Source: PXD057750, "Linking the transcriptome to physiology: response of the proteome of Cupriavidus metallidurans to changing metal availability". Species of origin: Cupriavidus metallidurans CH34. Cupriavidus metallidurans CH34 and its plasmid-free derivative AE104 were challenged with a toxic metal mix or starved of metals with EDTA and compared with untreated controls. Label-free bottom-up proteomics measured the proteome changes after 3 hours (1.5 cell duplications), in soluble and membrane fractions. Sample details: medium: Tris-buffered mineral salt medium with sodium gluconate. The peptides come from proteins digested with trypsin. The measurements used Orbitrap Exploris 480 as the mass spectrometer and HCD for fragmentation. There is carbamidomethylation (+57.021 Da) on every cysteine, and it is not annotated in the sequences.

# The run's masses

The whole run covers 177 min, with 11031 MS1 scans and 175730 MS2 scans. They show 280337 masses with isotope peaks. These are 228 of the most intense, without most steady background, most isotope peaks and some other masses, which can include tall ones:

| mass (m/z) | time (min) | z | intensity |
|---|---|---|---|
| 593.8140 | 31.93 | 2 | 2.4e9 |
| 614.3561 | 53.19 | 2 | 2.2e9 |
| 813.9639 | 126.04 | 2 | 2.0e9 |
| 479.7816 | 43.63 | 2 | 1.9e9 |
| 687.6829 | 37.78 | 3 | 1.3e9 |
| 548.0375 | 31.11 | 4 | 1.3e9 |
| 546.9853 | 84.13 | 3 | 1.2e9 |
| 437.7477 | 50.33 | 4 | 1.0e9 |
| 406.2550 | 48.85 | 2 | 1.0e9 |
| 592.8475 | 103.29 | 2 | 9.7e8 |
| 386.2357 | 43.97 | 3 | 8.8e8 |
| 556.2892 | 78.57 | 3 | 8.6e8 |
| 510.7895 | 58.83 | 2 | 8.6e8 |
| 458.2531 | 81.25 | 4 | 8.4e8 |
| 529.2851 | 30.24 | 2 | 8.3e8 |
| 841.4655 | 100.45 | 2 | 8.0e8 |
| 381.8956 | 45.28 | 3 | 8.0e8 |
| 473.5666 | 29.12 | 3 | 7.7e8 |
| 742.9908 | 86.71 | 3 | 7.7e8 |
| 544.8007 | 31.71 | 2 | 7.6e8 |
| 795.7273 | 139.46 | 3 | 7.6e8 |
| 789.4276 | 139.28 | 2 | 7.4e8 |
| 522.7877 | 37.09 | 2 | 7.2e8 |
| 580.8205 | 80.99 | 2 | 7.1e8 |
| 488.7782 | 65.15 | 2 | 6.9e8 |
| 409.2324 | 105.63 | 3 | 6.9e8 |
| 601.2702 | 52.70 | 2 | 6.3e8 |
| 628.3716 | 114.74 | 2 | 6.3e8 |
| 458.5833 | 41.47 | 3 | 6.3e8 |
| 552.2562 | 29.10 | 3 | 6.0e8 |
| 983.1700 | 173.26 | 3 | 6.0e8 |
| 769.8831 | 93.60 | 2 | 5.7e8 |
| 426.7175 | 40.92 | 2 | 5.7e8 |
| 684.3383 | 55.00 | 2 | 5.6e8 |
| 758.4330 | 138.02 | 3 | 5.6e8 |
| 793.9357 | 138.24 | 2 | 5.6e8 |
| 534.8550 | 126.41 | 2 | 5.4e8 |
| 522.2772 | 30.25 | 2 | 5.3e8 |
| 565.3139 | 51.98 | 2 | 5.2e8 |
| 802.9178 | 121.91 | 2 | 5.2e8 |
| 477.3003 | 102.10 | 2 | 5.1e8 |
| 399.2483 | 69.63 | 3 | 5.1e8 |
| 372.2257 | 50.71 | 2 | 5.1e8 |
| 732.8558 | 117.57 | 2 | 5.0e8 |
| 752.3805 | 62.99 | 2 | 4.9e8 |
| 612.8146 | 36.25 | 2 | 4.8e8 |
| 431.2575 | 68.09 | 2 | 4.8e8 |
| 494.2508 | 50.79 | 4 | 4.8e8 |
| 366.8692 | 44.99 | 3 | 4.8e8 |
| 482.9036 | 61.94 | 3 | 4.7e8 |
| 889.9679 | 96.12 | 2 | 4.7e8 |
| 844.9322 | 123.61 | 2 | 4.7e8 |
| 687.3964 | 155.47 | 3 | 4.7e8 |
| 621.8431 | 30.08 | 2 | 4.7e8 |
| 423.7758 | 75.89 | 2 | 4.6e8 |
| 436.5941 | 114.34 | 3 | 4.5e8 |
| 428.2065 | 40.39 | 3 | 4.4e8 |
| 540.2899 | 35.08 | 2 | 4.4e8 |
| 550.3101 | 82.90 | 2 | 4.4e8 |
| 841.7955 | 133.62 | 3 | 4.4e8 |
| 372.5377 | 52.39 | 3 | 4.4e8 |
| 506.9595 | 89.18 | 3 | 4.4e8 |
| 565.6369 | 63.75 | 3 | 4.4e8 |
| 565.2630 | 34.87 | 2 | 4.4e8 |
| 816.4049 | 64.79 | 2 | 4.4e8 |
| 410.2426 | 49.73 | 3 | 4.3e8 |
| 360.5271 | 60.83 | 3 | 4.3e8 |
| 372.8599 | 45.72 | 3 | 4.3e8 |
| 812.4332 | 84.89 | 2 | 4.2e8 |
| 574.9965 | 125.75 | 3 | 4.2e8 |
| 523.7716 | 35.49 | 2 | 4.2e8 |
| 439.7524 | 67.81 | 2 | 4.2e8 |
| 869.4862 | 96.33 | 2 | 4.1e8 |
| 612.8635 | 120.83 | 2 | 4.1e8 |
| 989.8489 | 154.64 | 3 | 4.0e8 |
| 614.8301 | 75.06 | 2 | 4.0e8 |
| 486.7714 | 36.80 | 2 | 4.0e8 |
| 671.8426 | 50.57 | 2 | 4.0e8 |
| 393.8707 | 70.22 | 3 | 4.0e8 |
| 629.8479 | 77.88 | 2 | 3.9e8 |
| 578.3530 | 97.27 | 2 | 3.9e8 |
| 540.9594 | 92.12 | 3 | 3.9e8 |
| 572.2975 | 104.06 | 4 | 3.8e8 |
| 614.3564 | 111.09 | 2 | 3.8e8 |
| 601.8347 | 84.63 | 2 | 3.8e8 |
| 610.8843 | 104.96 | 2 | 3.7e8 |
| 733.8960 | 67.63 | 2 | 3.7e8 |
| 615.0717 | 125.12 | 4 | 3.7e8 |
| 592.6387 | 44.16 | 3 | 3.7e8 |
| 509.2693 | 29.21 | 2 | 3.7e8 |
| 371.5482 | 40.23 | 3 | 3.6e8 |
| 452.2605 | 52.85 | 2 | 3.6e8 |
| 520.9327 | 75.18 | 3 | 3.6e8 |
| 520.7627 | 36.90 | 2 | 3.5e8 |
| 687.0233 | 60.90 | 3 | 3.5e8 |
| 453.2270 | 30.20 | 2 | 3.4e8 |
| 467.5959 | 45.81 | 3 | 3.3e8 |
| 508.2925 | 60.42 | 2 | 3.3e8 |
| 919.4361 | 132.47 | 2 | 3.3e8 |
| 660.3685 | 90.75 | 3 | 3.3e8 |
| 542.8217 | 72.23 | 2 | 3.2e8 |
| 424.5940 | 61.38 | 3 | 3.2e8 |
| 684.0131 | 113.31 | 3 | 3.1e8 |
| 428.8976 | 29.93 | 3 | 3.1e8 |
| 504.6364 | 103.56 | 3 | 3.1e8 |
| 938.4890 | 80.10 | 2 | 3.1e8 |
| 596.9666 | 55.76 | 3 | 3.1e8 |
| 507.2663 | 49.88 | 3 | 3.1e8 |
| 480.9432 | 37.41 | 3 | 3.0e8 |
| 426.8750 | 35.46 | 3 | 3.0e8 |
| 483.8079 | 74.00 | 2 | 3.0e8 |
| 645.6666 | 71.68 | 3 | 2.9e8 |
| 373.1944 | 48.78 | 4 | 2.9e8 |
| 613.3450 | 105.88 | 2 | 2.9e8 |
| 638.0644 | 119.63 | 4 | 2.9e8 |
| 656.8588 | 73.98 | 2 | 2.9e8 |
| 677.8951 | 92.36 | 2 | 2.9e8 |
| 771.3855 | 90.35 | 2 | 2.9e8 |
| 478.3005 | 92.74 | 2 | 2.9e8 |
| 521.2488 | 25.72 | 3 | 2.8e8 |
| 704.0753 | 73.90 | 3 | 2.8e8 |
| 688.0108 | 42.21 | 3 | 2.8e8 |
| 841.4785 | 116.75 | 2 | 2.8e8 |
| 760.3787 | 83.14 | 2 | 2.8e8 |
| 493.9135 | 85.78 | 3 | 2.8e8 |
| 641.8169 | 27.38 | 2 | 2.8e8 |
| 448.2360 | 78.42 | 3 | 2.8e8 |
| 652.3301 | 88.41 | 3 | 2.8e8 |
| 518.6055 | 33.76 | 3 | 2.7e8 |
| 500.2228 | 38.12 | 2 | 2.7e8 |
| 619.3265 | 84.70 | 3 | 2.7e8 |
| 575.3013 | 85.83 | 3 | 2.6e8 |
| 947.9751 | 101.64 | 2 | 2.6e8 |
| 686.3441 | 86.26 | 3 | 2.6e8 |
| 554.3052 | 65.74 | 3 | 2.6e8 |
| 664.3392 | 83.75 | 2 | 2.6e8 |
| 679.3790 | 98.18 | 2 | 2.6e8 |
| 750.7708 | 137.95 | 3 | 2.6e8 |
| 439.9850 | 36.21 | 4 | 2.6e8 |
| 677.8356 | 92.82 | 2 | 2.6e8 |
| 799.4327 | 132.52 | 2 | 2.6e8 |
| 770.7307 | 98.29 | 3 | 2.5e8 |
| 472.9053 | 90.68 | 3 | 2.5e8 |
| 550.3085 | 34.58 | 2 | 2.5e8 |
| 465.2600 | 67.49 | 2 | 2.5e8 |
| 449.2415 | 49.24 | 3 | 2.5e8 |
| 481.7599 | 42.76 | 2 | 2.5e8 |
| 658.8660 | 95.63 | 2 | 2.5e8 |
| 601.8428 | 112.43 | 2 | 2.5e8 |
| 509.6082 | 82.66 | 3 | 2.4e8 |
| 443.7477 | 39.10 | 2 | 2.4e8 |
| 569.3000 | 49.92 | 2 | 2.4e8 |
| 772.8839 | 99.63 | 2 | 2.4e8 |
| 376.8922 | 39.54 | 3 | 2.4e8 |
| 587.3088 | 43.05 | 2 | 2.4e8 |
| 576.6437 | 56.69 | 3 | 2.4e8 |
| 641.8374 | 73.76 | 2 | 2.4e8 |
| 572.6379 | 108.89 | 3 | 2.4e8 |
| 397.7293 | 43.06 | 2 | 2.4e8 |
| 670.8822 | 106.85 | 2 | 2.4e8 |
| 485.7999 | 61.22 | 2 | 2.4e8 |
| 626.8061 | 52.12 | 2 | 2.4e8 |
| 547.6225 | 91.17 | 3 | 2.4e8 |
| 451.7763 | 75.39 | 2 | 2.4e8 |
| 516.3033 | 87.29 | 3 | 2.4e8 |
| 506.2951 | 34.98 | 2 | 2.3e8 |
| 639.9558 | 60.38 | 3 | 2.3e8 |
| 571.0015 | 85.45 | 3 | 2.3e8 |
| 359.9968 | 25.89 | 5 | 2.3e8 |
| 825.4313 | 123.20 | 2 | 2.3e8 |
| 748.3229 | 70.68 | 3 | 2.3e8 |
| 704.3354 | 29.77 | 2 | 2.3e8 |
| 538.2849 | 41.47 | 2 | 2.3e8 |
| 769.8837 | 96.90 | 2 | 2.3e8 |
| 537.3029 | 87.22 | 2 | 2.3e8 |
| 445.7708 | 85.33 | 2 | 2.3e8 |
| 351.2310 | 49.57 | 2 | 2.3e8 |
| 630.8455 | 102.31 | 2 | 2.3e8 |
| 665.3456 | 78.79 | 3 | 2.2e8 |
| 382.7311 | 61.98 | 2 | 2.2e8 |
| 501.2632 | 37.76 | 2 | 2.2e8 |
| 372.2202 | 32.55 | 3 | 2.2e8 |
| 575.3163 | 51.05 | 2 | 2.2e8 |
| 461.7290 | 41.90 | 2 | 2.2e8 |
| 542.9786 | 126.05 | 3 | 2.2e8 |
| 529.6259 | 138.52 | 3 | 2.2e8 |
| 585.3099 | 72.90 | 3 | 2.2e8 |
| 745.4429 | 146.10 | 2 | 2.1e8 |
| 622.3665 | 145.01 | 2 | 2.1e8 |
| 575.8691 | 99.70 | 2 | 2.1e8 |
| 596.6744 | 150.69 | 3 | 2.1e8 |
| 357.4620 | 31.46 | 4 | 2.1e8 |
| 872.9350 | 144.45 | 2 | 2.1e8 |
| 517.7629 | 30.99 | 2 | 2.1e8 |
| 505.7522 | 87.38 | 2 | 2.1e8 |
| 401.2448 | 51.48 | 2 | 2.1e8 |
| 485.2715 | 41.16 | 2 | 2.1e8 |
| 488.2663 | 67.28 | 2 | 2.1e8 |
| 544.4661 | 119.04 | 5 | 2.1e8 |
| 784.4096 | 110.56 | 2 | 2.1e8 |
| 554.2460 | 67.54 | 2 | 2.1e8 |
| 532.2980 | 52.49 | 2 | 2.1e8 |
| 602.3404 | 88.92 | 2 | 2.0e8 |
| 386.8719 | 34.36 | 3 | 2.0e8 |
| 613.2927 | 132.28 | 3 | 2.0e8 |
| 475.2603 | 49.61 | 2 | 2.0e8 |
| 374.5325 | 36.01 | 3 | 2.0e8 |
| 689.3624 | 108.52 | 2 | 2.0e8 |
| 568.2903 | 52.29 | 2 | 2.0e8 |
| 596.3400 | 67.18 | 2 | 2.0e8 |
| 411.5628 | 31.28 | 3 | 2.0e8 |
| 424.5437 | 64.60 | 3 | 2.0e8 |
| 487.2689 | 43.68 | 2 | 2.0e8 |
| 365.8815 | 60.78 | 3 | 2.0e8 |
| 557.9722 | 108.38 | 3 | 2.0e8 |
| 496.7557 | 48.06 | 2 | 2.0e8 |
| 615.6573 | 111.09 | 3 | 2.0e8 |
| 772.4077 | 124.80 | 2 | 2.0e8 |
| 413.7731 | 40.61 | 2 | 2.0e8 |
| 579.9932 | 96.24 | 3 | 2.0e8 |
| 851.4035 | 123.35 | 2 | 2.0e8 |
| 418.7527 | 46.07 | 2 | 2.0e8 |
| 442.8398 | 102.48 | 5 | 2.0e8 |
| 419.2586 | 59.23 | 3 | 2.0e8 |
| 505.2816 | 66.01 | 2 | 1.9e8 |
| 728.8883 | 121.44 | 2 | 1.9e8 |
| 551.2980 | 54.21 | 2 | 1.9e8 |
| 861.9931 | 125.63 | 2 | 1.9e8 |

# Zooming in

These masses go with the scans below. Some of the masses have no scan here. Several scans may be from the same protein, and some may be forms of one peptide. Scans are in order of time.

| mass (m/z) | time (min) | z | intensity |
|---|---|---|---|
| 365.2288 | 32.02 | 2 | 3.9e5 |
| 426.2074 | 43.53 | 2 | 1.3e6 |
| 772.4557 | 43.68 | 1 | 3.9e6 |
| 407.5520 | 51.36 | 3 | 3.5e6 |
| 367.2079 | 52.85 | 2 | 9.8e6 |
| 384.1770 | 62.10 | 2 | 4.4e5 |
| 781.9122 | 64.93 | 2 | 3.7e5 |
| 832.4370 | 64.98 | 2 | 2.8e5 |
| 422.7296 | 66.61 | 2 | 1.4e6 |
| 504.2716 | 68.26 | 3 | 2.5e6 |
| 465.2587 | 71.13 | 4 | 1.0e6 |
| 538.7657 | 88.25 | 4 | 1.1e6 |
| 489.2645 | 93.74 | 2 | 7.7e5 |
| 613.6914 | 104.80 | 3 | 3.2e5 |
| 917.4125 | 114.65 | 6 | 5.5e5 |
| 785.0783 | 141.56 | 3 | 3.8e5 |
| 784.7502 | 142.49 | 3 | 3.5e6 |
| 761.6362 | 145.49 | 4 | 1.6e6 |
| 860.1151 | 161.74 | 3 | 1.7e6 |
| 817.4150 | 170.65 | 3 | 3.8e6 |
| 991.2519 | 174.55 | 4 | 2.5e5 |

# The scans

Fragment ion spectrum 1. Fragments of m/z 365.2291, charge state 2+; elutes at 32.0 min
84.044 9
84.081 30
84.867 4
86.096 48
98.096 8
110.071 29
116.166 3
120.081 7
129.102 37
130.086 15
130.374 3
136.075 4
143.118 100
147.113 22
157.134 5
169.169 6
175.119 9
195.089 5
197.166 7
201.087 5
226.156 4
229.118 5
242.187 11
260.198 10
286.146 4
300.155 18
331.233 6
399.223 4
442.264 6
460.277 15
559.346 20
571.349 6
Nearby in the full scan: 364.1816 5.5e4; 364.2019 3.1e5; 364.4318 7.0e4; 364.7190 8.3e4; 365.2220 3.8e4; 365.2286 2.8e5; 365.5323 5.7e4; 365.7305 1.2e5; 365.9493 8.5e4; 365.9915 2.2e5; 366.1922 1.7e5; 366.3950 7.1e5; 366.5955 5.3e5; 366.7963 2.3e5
Leading candidate: no confident match

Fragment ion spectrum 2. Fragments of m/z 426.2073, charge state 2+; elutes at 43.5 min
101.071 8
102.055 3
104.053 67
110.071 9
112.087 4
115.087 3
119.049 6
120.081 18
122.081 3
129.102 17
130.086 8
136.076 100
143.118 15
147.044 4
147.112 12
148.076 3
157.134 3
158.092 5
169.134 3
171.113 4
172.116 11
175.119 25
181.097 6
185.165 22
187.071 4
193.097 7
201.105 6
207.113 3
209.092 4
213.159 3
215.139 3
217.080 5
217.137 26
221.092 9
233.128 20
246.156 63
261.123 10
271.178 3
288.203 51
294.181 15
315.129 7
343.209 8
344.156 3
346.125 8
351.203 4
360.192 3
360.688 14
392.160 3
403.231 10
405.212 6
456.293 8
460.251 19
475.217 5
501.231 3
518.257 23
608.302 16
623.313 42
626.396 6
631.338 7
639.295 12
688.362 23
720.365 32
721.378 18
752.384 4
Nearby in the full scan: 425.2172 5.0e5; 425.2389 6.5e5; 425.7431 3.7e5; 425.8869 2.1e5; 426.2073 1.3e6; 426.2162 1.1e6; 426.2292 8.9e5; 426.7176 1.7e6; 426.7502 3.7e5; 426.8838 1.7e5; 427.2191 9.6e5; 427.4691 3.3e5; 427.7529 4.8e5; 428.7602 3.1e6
Leading candidate: MPYDGLR 55%; MPYGDLR 15%
From: Extra-cytoplasmic solute receptor protein (bug, Q1LCV6), if the peptide is right
Identified fragments, assuming the first:
- M immonium, 104.053
- R-NH3 immonium, 112.087
- Y immonium, 136.076
- int(GL-CO), 143.118
- y1-NH3+, 158.092
- int(GL), 171.113
- y1+, 175.119
- a2+, 201.105
- int(PY-CO), 233.128
- int(PY), 261.123
- y2-NH3+, 271.178
- y2+, 288.203
- y6++, 360.688
- b3+, 392.160
- y4+, 460.251
- y5+, 623.313
- y6+, 720.365

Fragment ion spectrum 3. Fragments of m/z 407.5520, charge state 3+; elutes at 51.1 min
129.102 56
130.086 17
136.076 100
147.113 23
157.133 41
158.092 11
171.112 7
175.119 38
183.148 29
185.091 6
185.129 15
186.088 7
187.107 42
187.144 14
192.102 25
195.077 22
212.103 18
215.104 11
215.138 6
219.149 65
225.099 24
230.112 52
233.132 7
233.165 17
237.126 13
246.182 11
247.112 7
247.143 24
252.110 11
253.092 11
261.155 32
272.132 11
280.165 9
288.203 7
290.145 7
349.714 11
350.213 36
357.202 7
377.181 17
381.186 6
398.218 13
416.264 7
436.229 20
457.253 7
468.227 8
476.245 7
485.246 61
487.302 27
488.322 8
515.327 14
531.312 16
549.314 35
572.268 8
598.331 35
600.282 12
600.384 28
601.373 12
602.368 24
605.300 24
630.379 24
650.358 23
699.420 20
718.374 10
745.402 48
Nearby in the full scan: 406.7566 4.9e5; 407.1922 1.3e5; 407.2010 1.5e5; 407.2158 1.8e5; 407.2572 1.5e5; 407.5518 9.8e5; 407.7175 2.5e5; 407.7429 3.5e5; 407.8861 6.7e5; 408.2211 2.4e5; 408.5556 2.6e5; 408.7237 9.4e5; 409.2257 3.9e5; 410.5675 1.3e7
Leading candidate: TQFVFISHNK 99%
From: Chromosome partition protein Smc (smc, Q1LNG7)
Identified fragments:
- y1-H2O+, 129.102
- y1-NH3+, 130.086
- y1+, 147.113
- b2-H2O+, 212.103
- b2+, 230.112
- y2+, 261.155
- b3+, 377.181
- y3-NH3+, 381.186
- y3+, 398.218
- b4+, 476.245
- y4+, 485.246
- y5+, 598.331
- y6+, 745.402

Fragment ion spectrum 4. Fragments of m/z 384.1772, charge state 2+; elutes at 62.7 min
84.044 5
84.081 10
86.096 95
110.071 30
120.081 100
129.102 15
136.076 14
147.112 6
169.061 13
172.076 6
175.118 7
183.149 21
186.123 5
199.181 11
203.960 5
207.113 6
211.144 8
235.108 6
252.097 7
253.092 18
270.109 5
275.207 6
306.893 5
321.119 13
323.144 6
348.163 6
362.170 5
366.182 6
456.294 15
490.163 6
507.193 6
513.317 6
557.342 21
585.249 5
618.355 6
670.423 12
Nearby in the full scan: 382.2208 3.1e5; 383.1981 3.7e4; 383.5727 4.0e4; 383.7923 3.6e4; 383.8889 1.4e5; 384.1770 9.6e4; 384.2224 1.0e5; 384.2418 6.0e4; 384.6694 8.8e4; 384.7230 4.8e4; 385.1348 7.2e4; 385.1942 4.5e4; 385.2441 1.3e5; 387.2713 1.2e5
Leading candidate: unknown

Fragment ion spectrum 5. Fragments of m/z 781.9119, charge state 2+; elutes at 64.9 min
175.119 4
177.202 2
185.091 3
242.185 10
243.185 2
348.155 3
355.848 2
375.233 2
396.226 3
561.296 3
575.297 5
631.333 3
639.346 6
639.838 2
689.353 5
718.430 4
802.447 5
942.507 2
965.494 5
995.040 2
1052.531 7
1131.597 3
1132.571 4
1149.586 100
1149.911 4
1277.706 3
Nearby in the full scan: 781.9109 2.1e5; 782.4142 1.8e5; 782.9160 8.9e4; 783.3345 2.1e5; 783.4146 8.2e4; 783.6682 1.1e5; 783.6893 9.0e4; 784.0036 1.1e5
Leading candidate: GDLKPSYLQGEVTR 99%
From: Chromosome partition protein Smc (smc, Q1LNG7)
Identified fragments:
- y1+, 175.119
- int(PS), 185.091
- int(LK), 242.185
- int(PSY), 348.155
- y3+, 375.233
- b4-H2O+, 396.226
- y5+, 561.296
- y10++, 575.297
- y11++, 639.346
- y6+, 689.353
- y7+, 802.447
- y8+, 965.494
- y9+, 1052.531
- y10-NH3+, 1132.571
- y10+, 1149.586

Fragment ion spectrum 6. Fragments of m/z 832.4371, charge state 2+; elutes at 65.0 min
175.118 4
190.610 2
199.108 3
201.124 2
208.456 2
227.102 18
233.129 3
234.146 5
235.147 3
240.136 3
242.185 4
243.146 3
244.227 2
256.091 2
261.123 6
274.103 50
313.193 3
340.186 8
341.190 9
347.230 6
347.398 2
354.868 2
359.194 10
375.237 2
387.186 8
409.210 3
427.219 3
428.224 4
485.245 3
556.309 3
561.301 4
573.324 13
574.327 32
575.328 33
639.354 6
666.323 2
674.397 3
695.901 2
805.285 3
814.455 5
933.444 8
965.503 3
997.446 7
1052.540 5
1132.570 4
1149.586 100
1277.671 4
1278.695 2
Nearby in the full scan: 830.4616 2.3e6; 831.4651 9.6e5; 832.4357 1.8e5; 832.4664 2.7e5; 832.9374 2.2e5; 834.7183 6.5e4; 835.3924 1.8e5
Against scan 5, the neutral mass is about 101.05 Da heavier. The peaks in common include that scan's y1+, y3+, y5+, y8+, y9+, y10+ and y11++.
Leading candidate: TGDLKPSYLQGEVTR 99%
From: Chromosome partition protein Smc (smc, Q1LNG7)
Identified fragments:
- y1+, 175.118
- int(VT), 201.124
- int(LK), 242.185
- b3-H2O+, 256.091
- b3+, 274.103
- a4+, 359.194
- y3+, 375.237
- b4+, 387.186
- y5+, 561.301
- y11++, 639.354
- y12++, 695.901
- y8+, 965.503
- y9+, 1052.540
- y10-NH3+, 1132.570
- y10+, 1149.586
- y11+, 1277.671

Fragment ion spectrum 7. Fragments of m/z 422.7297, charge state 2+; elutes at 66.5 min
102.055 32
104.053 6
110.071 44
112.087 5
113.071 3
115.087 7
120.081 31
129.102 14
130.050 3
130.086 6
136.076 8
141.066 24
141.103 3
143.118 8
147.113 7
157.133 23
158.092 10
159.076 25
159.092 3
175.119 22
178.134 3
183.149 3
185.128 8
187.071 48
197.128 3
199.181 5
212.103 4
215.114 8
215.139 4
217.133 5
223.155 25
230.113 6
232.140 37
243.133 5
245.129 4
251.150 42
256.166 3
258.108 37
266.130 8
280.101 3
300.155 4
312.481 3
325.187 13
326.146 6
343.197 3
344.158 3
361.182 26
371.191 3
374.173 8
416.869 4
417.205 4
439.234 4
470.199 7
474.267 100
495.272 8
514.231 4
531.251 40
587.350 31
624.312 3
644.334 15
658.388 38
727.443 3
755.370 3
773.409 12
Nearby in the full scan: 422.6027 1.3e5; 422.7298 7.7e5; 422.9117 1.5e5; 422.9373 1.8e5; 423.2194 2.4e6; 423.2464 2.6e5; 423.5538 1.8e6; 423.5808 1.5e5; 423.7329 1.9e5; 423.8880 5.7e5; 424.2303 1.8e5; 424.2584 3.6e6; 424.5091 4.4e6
Leading candidate: ADLAGIER 60%
From: RND cation/multidrug efflux system outer membrane protein, NodT (nodT, Q1LDP9), if the peptide is right
Identified fragments:
- E immonium, 102.055
- R-NH3 immonium, 112.087
- y1-NH3+, 158.092
- a2+, 159.076
- y1+, 175.119
- b2+, 187.071
- b3+, 300.155
- a4+, 343.197
- b4+, 371.191
- y4+, 474.267
- y6+, 658.388
- y7+, 773.409

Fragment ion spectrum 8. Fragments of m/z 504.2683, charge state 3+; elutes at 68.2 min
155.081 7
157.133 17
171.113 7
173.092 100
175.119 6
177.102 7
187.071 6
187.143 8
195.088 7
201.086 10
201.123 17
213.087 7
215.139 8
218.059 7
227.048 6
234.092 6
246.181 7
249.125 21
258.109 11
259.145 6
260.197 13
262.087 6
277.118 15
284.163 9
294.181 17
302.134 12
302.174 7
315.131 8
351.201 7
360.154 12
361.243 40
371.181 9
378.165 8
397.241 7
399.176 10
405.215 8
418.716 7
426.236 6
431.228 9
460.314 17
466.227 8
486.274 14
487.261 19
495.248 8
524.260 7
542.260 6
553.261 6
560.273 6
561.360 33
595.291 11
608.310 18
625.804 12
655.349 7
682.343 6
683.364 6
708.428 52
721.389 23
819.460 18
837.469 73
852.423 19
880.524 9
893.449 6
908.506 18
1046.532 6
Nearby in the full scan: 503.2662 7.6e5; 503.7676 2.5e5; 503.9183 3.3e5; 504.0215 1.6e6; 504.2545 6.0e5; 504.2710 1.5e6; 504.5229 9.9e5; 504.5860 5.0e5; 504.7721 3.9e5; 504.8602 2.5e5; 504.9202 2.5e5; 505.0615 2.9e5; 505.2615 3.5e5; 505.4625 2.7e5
Leading candidate: unknown

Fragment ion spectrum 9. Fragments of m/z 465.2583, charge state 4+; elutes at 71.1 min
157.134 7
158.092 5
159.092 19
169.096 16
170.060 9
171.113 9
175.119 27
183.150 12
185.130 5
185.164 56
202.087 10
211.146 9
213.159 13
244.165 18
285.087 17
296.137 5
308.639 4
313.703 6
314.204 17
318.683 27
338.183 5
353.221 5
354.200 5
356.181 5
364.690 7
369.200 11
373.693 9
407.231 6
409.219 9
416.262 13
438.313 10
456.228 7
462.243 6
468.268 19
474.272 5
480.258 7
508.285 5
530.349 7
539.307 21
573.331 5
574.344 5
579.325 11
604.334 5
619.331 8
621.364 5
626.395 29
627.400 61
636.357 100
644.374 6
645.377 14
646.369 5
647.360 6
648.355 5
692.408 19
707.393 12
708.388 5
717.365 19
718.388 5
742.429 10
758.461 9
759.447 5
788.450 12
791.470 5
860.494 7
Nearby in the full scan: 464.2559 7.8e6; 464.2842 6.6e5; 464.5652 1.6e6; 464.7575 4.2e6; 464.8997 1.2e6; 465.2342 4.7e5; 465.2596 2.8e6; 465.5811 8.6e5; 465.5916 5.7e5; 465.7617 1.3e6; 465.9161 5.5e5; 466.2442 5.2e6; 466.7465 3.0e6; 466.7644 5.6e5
Leading candidate: VLASHIAVSCLAPAVGHR 99%
From: Phenylacetic acid degradation-related protein (Rmet_4483, Q1LES8)
Identified fragments:
- int(LA-CO), 157.134
- y1-NH3+, 158.092
- int(AP), 169.096
- int(AV), 171.113
- y1+, 175.119
- int(LA), 185.130
- a2+, 185.164
- b2+, 213.159
- int(ASH), 296.137
- y6++, 318.683
- int(SHI), 338.183
- b4-H2O+, 353.221
- y7++, 354.200
- y3+, 369.200
- int(LASH), 409.219
- int(PAVGH), 462.243
- y4+, 468.268
- b5+, 508.285
- y5+, 539.307
- y12++, 619.331
- b6+, 621.364
- y6+, 636.357
- b7+, 692.408
- y7+, 707.393
- b8+, 791.470
- b9-H2O+, 860.494

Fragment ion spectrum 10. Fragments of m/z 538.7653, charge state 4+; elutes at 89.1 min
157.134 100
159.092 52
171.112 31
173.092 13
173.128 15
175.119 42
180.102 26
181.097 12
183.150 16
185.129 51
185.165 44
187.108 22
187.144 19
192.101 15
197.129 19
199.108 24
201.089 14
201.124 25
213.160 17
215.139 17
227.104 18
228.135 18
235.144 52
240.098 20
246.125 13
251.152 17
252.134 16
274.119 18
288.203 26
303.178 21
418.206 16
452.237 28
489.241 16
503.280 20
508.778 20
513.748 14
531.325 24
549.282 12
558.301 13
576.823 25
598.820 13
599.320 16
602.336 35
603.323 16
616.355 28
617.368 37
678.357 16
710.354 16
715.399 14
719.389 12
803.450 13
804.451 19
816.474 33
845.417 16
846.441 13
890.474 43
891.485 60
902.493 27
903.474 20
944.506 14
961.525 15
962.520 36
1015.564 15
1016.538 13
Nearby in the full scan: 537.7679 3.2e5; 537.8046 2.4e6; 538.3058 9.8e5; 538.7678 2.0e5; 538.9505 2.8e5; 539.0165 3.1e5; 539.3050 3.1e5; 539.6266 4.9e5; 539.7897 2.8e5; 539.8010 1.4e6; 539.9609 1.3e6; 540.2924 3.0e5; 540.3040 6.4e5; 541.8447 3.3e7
Leading candidate: no reliable match

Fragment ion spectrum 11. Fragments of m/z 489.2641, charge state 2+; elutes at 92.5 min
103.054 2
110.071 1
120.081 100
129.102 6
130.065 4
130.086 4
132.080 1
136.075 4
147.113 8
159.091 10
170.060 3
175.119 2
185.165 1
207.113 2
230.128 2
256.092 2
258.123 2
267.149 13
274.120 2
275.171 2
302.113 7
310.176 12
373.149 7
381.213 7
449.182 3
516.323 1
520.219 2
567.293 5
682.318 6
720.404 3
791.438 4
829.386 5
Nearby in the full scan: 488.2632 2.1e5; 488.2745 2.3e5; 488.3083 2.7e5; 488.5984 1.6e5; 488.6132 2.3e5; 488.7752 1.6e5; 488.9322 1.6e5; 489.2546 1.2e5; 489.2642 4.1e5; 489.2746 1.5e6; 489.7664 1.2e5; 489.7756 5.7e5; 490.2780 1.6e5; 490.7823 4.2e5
Leading candidate: WAGFEVLR 98%
From: Phenylacetic acid degradation-related protein (Rmet_4483, Q1LES8)
Identified fragments:
- F immonium, 120.081
- W immonium, 159.091
- y1+, 175.119
- a2+, 230.128
- b2+, 258.123
- y6+, 720.404
- y7+, 791.438
Likely interfering peptide: FFDWAYK, 2+, precursor 488.73. Ions: y1+ 147.113, y2+ 310.176, y3+ 381.213, y4+ 567.293, y5+ 682.318, y6+ 829.386

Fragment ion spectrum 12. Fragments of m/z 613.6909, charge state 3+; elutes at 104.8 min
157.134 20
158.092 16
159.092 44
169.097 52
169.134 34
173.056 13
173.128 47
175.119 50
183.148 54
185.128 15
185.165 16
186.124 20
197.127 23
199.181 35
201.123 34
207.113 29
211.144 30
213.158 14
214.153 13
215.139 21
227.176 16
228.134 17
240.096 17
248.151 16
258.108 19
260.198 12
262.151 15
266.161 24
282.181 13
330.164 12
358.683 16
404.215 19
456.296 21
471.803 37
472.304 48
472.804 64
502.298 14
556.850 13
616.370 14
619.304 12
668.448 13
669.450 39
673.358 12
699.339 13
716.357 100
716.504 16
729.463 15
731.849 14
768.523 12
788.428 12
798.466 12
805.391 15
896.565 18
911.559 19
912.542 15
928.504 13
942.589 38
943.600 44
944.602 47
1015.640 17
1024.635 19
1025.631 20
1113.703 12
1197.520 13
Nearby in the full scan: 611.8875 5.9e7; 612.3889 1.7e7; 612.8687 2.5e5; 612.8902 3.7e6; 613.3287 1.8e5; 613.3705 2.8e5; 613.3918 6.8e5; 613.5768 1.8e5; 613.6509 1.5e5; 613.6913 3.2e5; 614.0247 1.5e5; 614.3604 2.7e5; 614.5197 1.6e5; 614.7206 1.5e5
Leading candidate: KLVAIGDTILVPVEESR 90%
From: Phenylacetic acid degradation-related protein (Rmet_4483, Q1LES8)
Identified fragments:
- y1-NH3+, 158.092
- y1+, 175.119
- y2+, 262.151
- y6++, 358.683
- y5+, 619.304
- y6-NH3+, 699.339
- y6+, 716.357
- b8+, 798.466
- b9+, 911.559
- y8+, 928.504
- b10+, 1024.635
- b10+ isotope, 1025.631

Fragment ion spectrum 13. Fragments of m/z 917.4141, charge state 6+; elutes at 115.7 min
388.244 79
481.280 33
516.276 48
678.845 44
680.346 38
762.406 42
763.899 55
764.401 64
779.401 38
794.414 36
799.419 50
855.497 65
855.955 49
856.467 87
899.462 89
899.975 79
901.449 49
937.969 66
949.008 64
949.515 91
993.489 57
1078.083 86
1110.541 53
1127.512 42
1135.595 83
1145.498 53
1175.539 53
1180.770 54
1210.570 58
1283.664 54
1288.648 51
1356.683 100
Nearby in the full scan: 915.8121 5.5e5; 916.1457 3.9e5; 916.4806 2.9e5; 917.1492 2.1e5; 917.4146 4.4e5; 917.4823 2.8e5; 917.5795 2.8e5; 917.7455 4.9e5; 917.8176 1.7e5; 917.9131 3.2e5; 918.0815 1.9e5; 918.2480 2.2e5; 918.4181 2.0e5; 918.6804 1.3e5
Leading candidate: no peptide assigned

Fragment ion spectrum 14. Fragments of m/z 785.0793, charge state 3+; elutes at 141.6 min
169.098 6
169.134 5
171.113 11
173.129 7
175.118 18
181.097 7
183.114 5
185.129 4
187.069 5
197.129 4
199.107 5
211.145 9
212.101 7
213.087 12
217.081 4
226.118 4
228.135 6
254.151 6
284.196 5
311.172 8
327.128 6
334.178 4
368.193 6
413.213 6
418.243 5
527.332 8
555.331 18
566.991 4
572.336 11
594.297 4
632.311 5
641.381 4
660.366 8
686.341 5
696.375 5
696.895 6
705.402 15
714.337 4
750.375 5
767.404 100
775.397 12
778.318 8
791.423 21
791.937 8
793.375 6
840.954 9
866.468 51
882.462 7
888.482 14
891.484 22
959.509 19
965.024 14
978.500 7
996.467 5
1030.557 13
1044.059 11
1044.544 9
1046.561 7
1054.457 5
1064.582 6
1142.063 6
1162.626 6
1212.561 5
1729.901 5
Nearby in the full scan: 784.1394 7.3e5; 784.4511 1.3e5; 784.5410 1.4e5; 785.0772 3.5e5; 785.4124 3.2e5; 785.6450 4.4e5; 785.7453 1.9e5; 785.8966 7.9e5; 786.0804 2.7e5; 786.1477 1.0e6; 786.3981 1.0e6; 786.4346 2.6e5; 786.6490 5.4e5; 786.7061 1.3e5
Leading candidate: LNNAIN[Deamidated]ALGPVNMAALDELTAAR 75%; LNNAINALGPVN[Deamidated]MAALDELTAAR 10%
From: Chromosome partition protein Smc (smc, Q1LNG7)
Identified fragments, assuming the first:
- y1+, 175.118
- b2+, 228.135
- b4+, 413.213
- y4+, 418.243
- y6+, 660.366
- y7+, 775.397
- b9+, 882.462
- y8+, 888.482
- y9+, 959.509
- y10+, 1030.557

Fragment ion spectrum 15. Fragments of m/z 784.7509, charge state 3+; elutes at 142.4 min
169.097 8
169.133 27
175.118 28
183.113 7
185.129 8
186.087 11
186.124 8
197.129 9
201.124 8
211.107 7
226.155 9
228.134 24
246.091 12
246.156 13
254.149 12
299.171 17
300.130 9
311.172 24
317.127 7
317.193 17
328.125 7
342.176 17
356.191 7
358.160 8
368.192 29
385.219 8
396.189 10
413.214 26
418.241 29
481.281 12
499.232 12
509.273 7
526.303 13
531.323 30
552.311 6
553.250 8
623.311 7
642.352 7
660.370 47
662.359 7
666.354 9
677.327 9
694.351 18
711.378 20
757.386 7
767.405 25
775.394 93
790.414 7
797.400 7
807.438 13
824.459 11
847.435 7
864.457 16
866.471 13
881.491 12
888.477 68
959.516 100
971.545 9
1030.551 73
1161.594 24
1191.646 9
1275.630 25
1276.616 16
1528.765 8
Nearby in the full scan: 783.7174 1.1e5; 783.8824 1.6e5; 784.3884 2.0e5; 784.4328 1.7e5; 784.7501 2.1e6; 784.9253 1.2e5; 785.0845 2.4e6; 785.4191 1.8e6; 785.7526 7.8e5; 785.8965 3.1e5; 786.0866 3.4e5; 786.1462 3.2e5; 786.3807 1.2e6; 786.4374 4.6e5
Leading candidate: LNNAINALGPVNMAALDELTAAR 99%
From: Chromosome partition protein Smc (smc, Q1LNG7)
Identified fragments:
- int(PV-CO), 169.133
- y1+, 175.118
- int(AI), 185.129
- int(NA), 186.087
- int(PV), 197.129
- b2-NH3+, 211.107
- b2+, 228.134
- int(NM), 246.091
- y2+, 246.156
- int(GPV), 254.149
- int(NAI), 299.171
- int(NNA), 300.130
- int(PVN), 311.172
- int(NMA), 317.127
- y3+, 317.193
- b3+, 342.176
- int(NALG), 356.191
- int(LDE), 358.160
- int(GPVN), 368.192
- a4+, 385.219
- b4-NH3+, 396.189
- b4+, 413.214
- y4+, 418.241
- b5-NH3+, 509.273
- b5+, 526.303
- y5+, 531.323
- b6-NH3+, 623.311
- y6-H2O+, 642.352
- y6+, 660.370
- b7-NH3+, 694.351
- b7+, 711.378
- y7-H2O+, 757.386
- y7+, 775.394
- b8-NH3+, 807.438
- b8+, 824.459
- b9-NH3+, 864.457
- b9+, 881.491
- y8+, 888.477
- y9+, 959.516
- y10+, 1030.551
- y11+, 1161.594
- b12+, 1191.646
- y12+, 1275.630
- y15+, 1528.765

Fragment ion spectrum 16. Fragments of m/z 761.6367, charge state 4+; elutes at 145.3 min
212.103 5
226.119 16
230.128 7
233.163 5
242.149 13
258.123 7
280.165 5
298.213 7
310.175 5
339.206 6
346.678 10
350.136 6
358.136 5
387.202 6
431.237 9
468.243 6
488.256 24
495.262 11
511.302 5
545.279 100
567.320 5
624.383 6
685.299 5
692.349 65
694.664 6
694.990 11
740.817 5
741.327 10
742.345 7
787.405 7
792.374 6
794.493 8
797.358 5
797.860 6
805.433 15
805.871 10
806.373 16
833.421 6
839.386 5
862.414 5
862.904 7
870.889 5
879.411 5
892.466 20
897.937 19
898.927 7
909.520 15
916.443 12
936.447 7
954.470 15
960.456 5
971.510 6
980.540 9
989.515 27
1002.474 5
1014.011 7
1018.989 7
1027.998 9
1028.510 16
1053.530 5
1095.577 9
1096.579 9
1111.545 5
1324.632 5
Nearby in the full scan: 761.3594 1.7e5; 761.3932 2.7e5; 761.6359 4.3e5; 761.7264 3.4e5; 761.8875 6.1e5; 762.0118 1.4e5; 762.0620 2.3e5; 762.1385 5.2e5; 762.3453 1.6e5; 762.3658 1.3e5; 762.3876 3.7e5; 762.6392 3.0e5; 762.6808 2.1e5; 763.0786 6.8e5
Leading candidate: ALLQGTFDQVNHHFGELFPSLFGGGQAR 90%
From: Chromosome partition protein Smc (smc, Q1LNG7)
Identified fragments:
- int(LQ), 242.149
- b3+, 298.213
- y7++, 346.678
- y4+, 431.237
- y5+, 488.256
- y10++, 495.262
- y6+, 545.279
- b6-NH3+, 567.320
- y7+, 692.349
- y8+, 805.433
- y9+, 892.466
- b16++, 897.937
- b17++, 954.470
- y10-H2O+, 971.510
- y10+, 989.515
- b20-NH3++, 1111.545

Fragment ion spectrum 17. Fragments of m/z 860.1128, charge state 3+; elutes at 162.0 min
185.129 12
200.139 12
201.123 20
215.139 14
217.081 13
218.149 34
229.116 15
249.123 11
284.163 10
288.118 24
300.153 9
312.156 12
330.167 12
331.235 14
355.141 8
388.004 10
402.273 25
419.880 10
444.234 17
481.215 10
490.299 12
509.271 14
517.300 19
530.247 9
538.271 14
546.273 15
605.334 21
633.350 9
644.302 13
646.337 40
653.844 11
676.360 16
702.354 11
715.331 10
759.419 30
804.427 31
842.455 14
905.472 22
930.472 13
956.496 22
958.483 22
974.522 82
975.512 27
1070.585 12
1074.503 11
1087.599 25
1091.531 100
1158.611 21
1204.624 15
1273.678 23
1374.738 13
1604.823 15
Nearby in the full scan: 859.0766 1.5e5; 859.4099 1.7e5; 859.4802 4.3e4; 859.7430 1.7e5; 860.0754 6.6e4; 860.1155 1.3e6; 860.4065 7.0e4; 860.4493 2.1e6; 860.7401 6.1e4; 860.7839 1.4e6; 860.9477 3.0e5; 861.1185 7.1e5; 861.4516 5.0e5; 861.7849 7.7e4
Leading candidate: KTFLDAQTADLTDAINTLEDAIAK 99%
From: Chromosome partition protein Smc (smc, Q1LNG7)
Identified fragments:
- int(AI), 185.129
- y2-H2O+, 200.139
- y2-NH3+, 201.123
- int(LT), 215.139
- int(TD), 217.081
- y2+, 218.149
- int(TF), 249.123
- int(TAD), 288.118
- int(LDA), 300.153
- int(DLT-H2O), 312.156
- int(DLT), 330.167
- y3+, 331.235
- y4+, 402.273
- b8-H2O++, 444.234
- b4+, 490.299
- y5+, 517.300
- b10++, 546.273
- b5+, 605.334
- y6+, 646.337
- b6+, 676.360
- y7+, 759.419
- b7+, 804.427
- y8-H2O+, 842.455
- b8+, 905.472
- y9-H2O+, 956.496
- b9-H2O+, 958.483
- y9+, 974.522
- y10-NH3+, 1070.585
- b10-NH3+, 1074.503
- y10+, 1087.599
- b10+, 1091.531
- b11+, 1204.624
- y12+, 1273.678
- y13+, 1374.738
- b15+, 1604.823

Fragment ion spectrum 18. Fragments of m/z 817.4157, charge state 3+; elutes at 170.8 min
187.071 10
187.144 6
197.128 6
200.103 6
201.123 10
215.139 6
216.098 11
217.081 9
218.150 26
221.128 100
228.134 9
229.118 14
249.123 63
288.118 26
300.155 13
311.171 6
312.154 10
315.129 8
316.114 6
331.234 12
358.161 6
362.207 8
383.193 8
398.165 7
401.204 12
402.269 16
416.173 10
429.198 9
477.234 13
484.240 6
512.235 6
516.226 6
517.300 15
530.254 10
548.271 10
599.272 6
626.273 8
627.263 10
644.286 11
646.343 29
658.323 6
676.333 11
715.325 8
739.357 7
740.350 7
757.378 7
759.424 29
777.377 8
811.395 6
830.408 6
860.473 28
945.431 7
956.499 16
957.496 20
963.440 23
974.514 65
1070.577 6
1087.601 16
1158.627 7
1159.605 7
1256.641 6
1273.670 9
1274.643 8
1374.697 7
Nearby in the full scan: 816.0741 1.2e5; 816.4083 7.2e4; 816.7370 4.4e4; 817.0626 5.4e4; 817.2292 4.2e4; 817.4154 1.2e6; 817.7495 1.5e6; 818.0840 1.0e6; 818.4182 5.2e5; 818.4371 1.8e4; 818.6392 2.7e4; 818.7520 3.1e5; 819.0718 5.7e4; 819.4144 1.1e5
Against scan 17, this peptide measures about 128.09 Da lighter. Shared peaks include that scan's y3+, y4+, y5+, y6+, y7+, y9+, y10+ and y12+. Moved by the same mass: scan 17's b4+ to 362.207 (b3+ here), b5+ to 477.234 (b4+ here), b6+ to 548.271 (b5+ here), b7+ to 676.333 (b6+ here), b8+ to 777.377 (b7+ here).
Leading candidate: TFLDAQTADLTDAINTLEDAIAK 99%
From: Chromosome partition protein Smc (smc, Q1LNG7)
Identified fragments:
- int(DA), 187.071
- int(LT-CO), 187.144
- int(LT-H2O), 197.128
- int(AQ), 200.103
- y2-NH3+, 201.123
- int(LT), 215.139
- int(NT), 216.098
- int(TD), 217.081
- y2+, 218.150
- a2+, 221.128
- int(IN), 228.134
- int(LD), 229.118
- b2+, 249.123
- int(TAD), 288.118
- int(LDA), 300.155
- int(DAQ), 315.129
- int(EDA), 316.114
- y3+, 331.234
- int(LED), 358.161
- b3+, 362.207
- int(TADL), 401.204
- y4+, 402.269
- int(LEDA), 429.198
- b4+, 477.234
- y5+, 517.300
- b5+, 548.271
- y6+, 646.343
- b6-H2O+, 658.323
- b6+, 676.333
- y7+, 759.424
- b7+, 777.377
- b8-H2O+, 830.408
- y8+, 860.473
- b9-H2O+, 945.431
- y9-H2O+, 956.499
- y9-NH3+, 957.496
- b9+, 963.440
- y9+, 974.514
- y10-NH3+, 1070.577
- y10+, 1087.601
- y11+, 1158.627
- y12-NH3+, 1256.641
- y12+, 1273.670

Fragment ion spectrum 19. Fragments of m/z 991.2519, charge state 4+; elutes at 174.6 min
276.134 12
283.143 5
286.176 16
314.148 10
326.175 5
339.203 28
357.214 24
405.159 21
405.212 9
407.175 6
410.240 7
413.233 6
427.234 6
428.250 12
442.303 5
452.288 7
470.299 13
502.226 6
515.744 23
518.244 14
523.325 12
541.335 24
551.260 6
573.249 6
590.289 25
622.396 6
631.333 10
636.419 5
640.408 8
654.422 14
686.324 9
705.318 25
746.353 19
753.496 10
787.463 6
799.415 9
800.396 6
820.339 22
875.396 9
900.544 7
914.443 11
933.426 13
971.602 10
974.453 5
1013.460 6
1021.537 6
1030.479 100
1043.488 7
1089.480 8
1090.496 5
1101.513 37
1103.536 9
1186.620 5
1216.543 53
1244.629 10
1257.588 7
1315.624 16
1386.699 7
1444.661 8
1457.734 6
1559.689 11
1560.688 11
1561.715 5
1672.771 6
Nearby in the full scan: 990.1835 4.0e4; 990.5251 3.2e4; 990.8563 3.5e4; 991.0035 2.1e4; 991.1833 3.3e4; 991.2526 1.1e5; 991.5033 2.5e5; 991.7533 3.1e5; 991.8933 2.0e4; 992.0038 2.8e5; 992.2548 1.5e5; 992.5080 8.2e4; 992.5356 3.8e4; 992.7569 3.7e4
Leading candidate: ALTAIALVFAMFQLNPAPFCLLDEVDAPLDDANTER 99%
From: Chromosome partition protein Smc (smc, Q1LNG7)
Identified fragments:
- int(FQ), 276.134
- int(NPA), 283.143
- b3+, 286.176
- b4-H2O+, 339.203
- b4+, 357.214
- int(PFC), 405.159
- y3+, 405.212
- int(MFQ), 407.175
- a5+, 442.303
- b5-H2O+, 452.288
- b5+, 470.299
- y4-NH3+, 502.226
- y9++, 515.744
- int(PFCL), 518.244
- b6-H2O+, 523.325
- b6+, 541.335
- y10++, 551.260
- int(PAPFC), 573.249
- y5+, 590.289
- int(PFCLL), 631.333
- b7-H2O+, 636.419
- b7+, 654.422
- y6+, 705.318
- int(PFCLLD), 746.353
- b8+, 753.496
- y7+, 820.339
- b9+, 900.544
- y8+, 933.426
- b10+, 971.602
- y9-NH3+, 1013.460
- y9+, 1030.479
- y10+, 1101.513
- y11+, 1216.543
- y12+, 1315.624
- y13+, 1444.661
- y14+, 1559.689
- y14+ isotope, 1560.688
- y15+, 1672.771

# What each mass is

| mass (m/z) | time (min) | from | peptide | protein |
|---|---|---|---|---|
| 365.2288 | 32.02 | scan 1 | unknown | - |
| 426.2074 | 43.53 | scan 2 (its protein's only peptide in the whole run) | MPYDGLR (uncertain) | bug, if the peptide is right (rests on one peptide) |
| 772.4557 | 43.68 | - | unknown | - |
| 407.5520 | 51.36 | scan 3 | TQFVFISHNK | smc |
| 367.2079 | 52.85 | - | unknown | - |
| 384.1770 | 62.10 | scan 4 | unknown | - |
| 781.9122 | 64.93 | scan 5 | GDLKPSYLQGEVTR | smc |
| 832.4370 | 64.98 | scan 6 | TGDLKPSYLQGEVTR | smc |
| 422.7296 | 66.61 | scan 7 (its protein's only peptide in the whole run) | ADLAGIER (uncertain) | nodT, if the peptide is right (rests on one peptide) |
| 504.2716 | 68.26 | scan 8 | unknown | - |
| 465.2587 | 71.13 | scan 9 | VLASHIAVSCLAPAVGHR | Phenylacetic acid degradation-related protein (Q1LES8) |
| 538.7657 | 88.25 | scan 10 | unknown | - |
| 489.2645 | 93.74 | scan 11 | WAGFEVLR | Phenylacetic acid degradation-related protein (Q1LES8) |
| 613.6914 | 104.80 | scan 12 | KLVAIGDTILVPVEESR | Phenylacetic acid degradation-related protein (Q1LES8) |
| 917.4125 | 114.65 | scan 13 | unknown | - |
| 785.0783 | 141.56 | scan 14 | LNNAIN[Deamidated]ALGPVNMAALDELTAAR (uncertain) | smc |
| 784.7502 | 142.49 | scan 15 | LNNAINALGPVNMAALDELTAAR | smc |
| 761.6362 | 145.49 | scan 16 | ALLQGTFDQVNHHFGELFPSLFGGGQAR | smc |
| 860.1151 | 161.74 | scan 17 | KTFLDAQTADLTDAINTLEDAIAK | smc |
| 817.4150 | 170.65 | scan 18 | TFLDAQTADLTDAINTLEDAIAK | smc |
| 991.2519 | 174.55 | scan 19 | ALTAIALVFAMFQLNPAPFCLLDEVDAPLDDANTER | smc |

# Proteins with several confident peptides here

- Scans 3, 5, 6, 14, 15, 16, 17, 18 and 19: 8 peptides of Chromosome partition protein Smc (smc, Q1LNG7). These scans cover residues 945-982, 985-1008, 1015-1042, 1078-1113 and 1125-1134 of its 1171 residues.
- Scans 9, 11 and 12: 3 peptides of Phenylacetic acid degradation-related protein (Rmet_4483, Q1LES8). These scans cover residues 22-29, 77-94 and 125-141 of its 141 residues.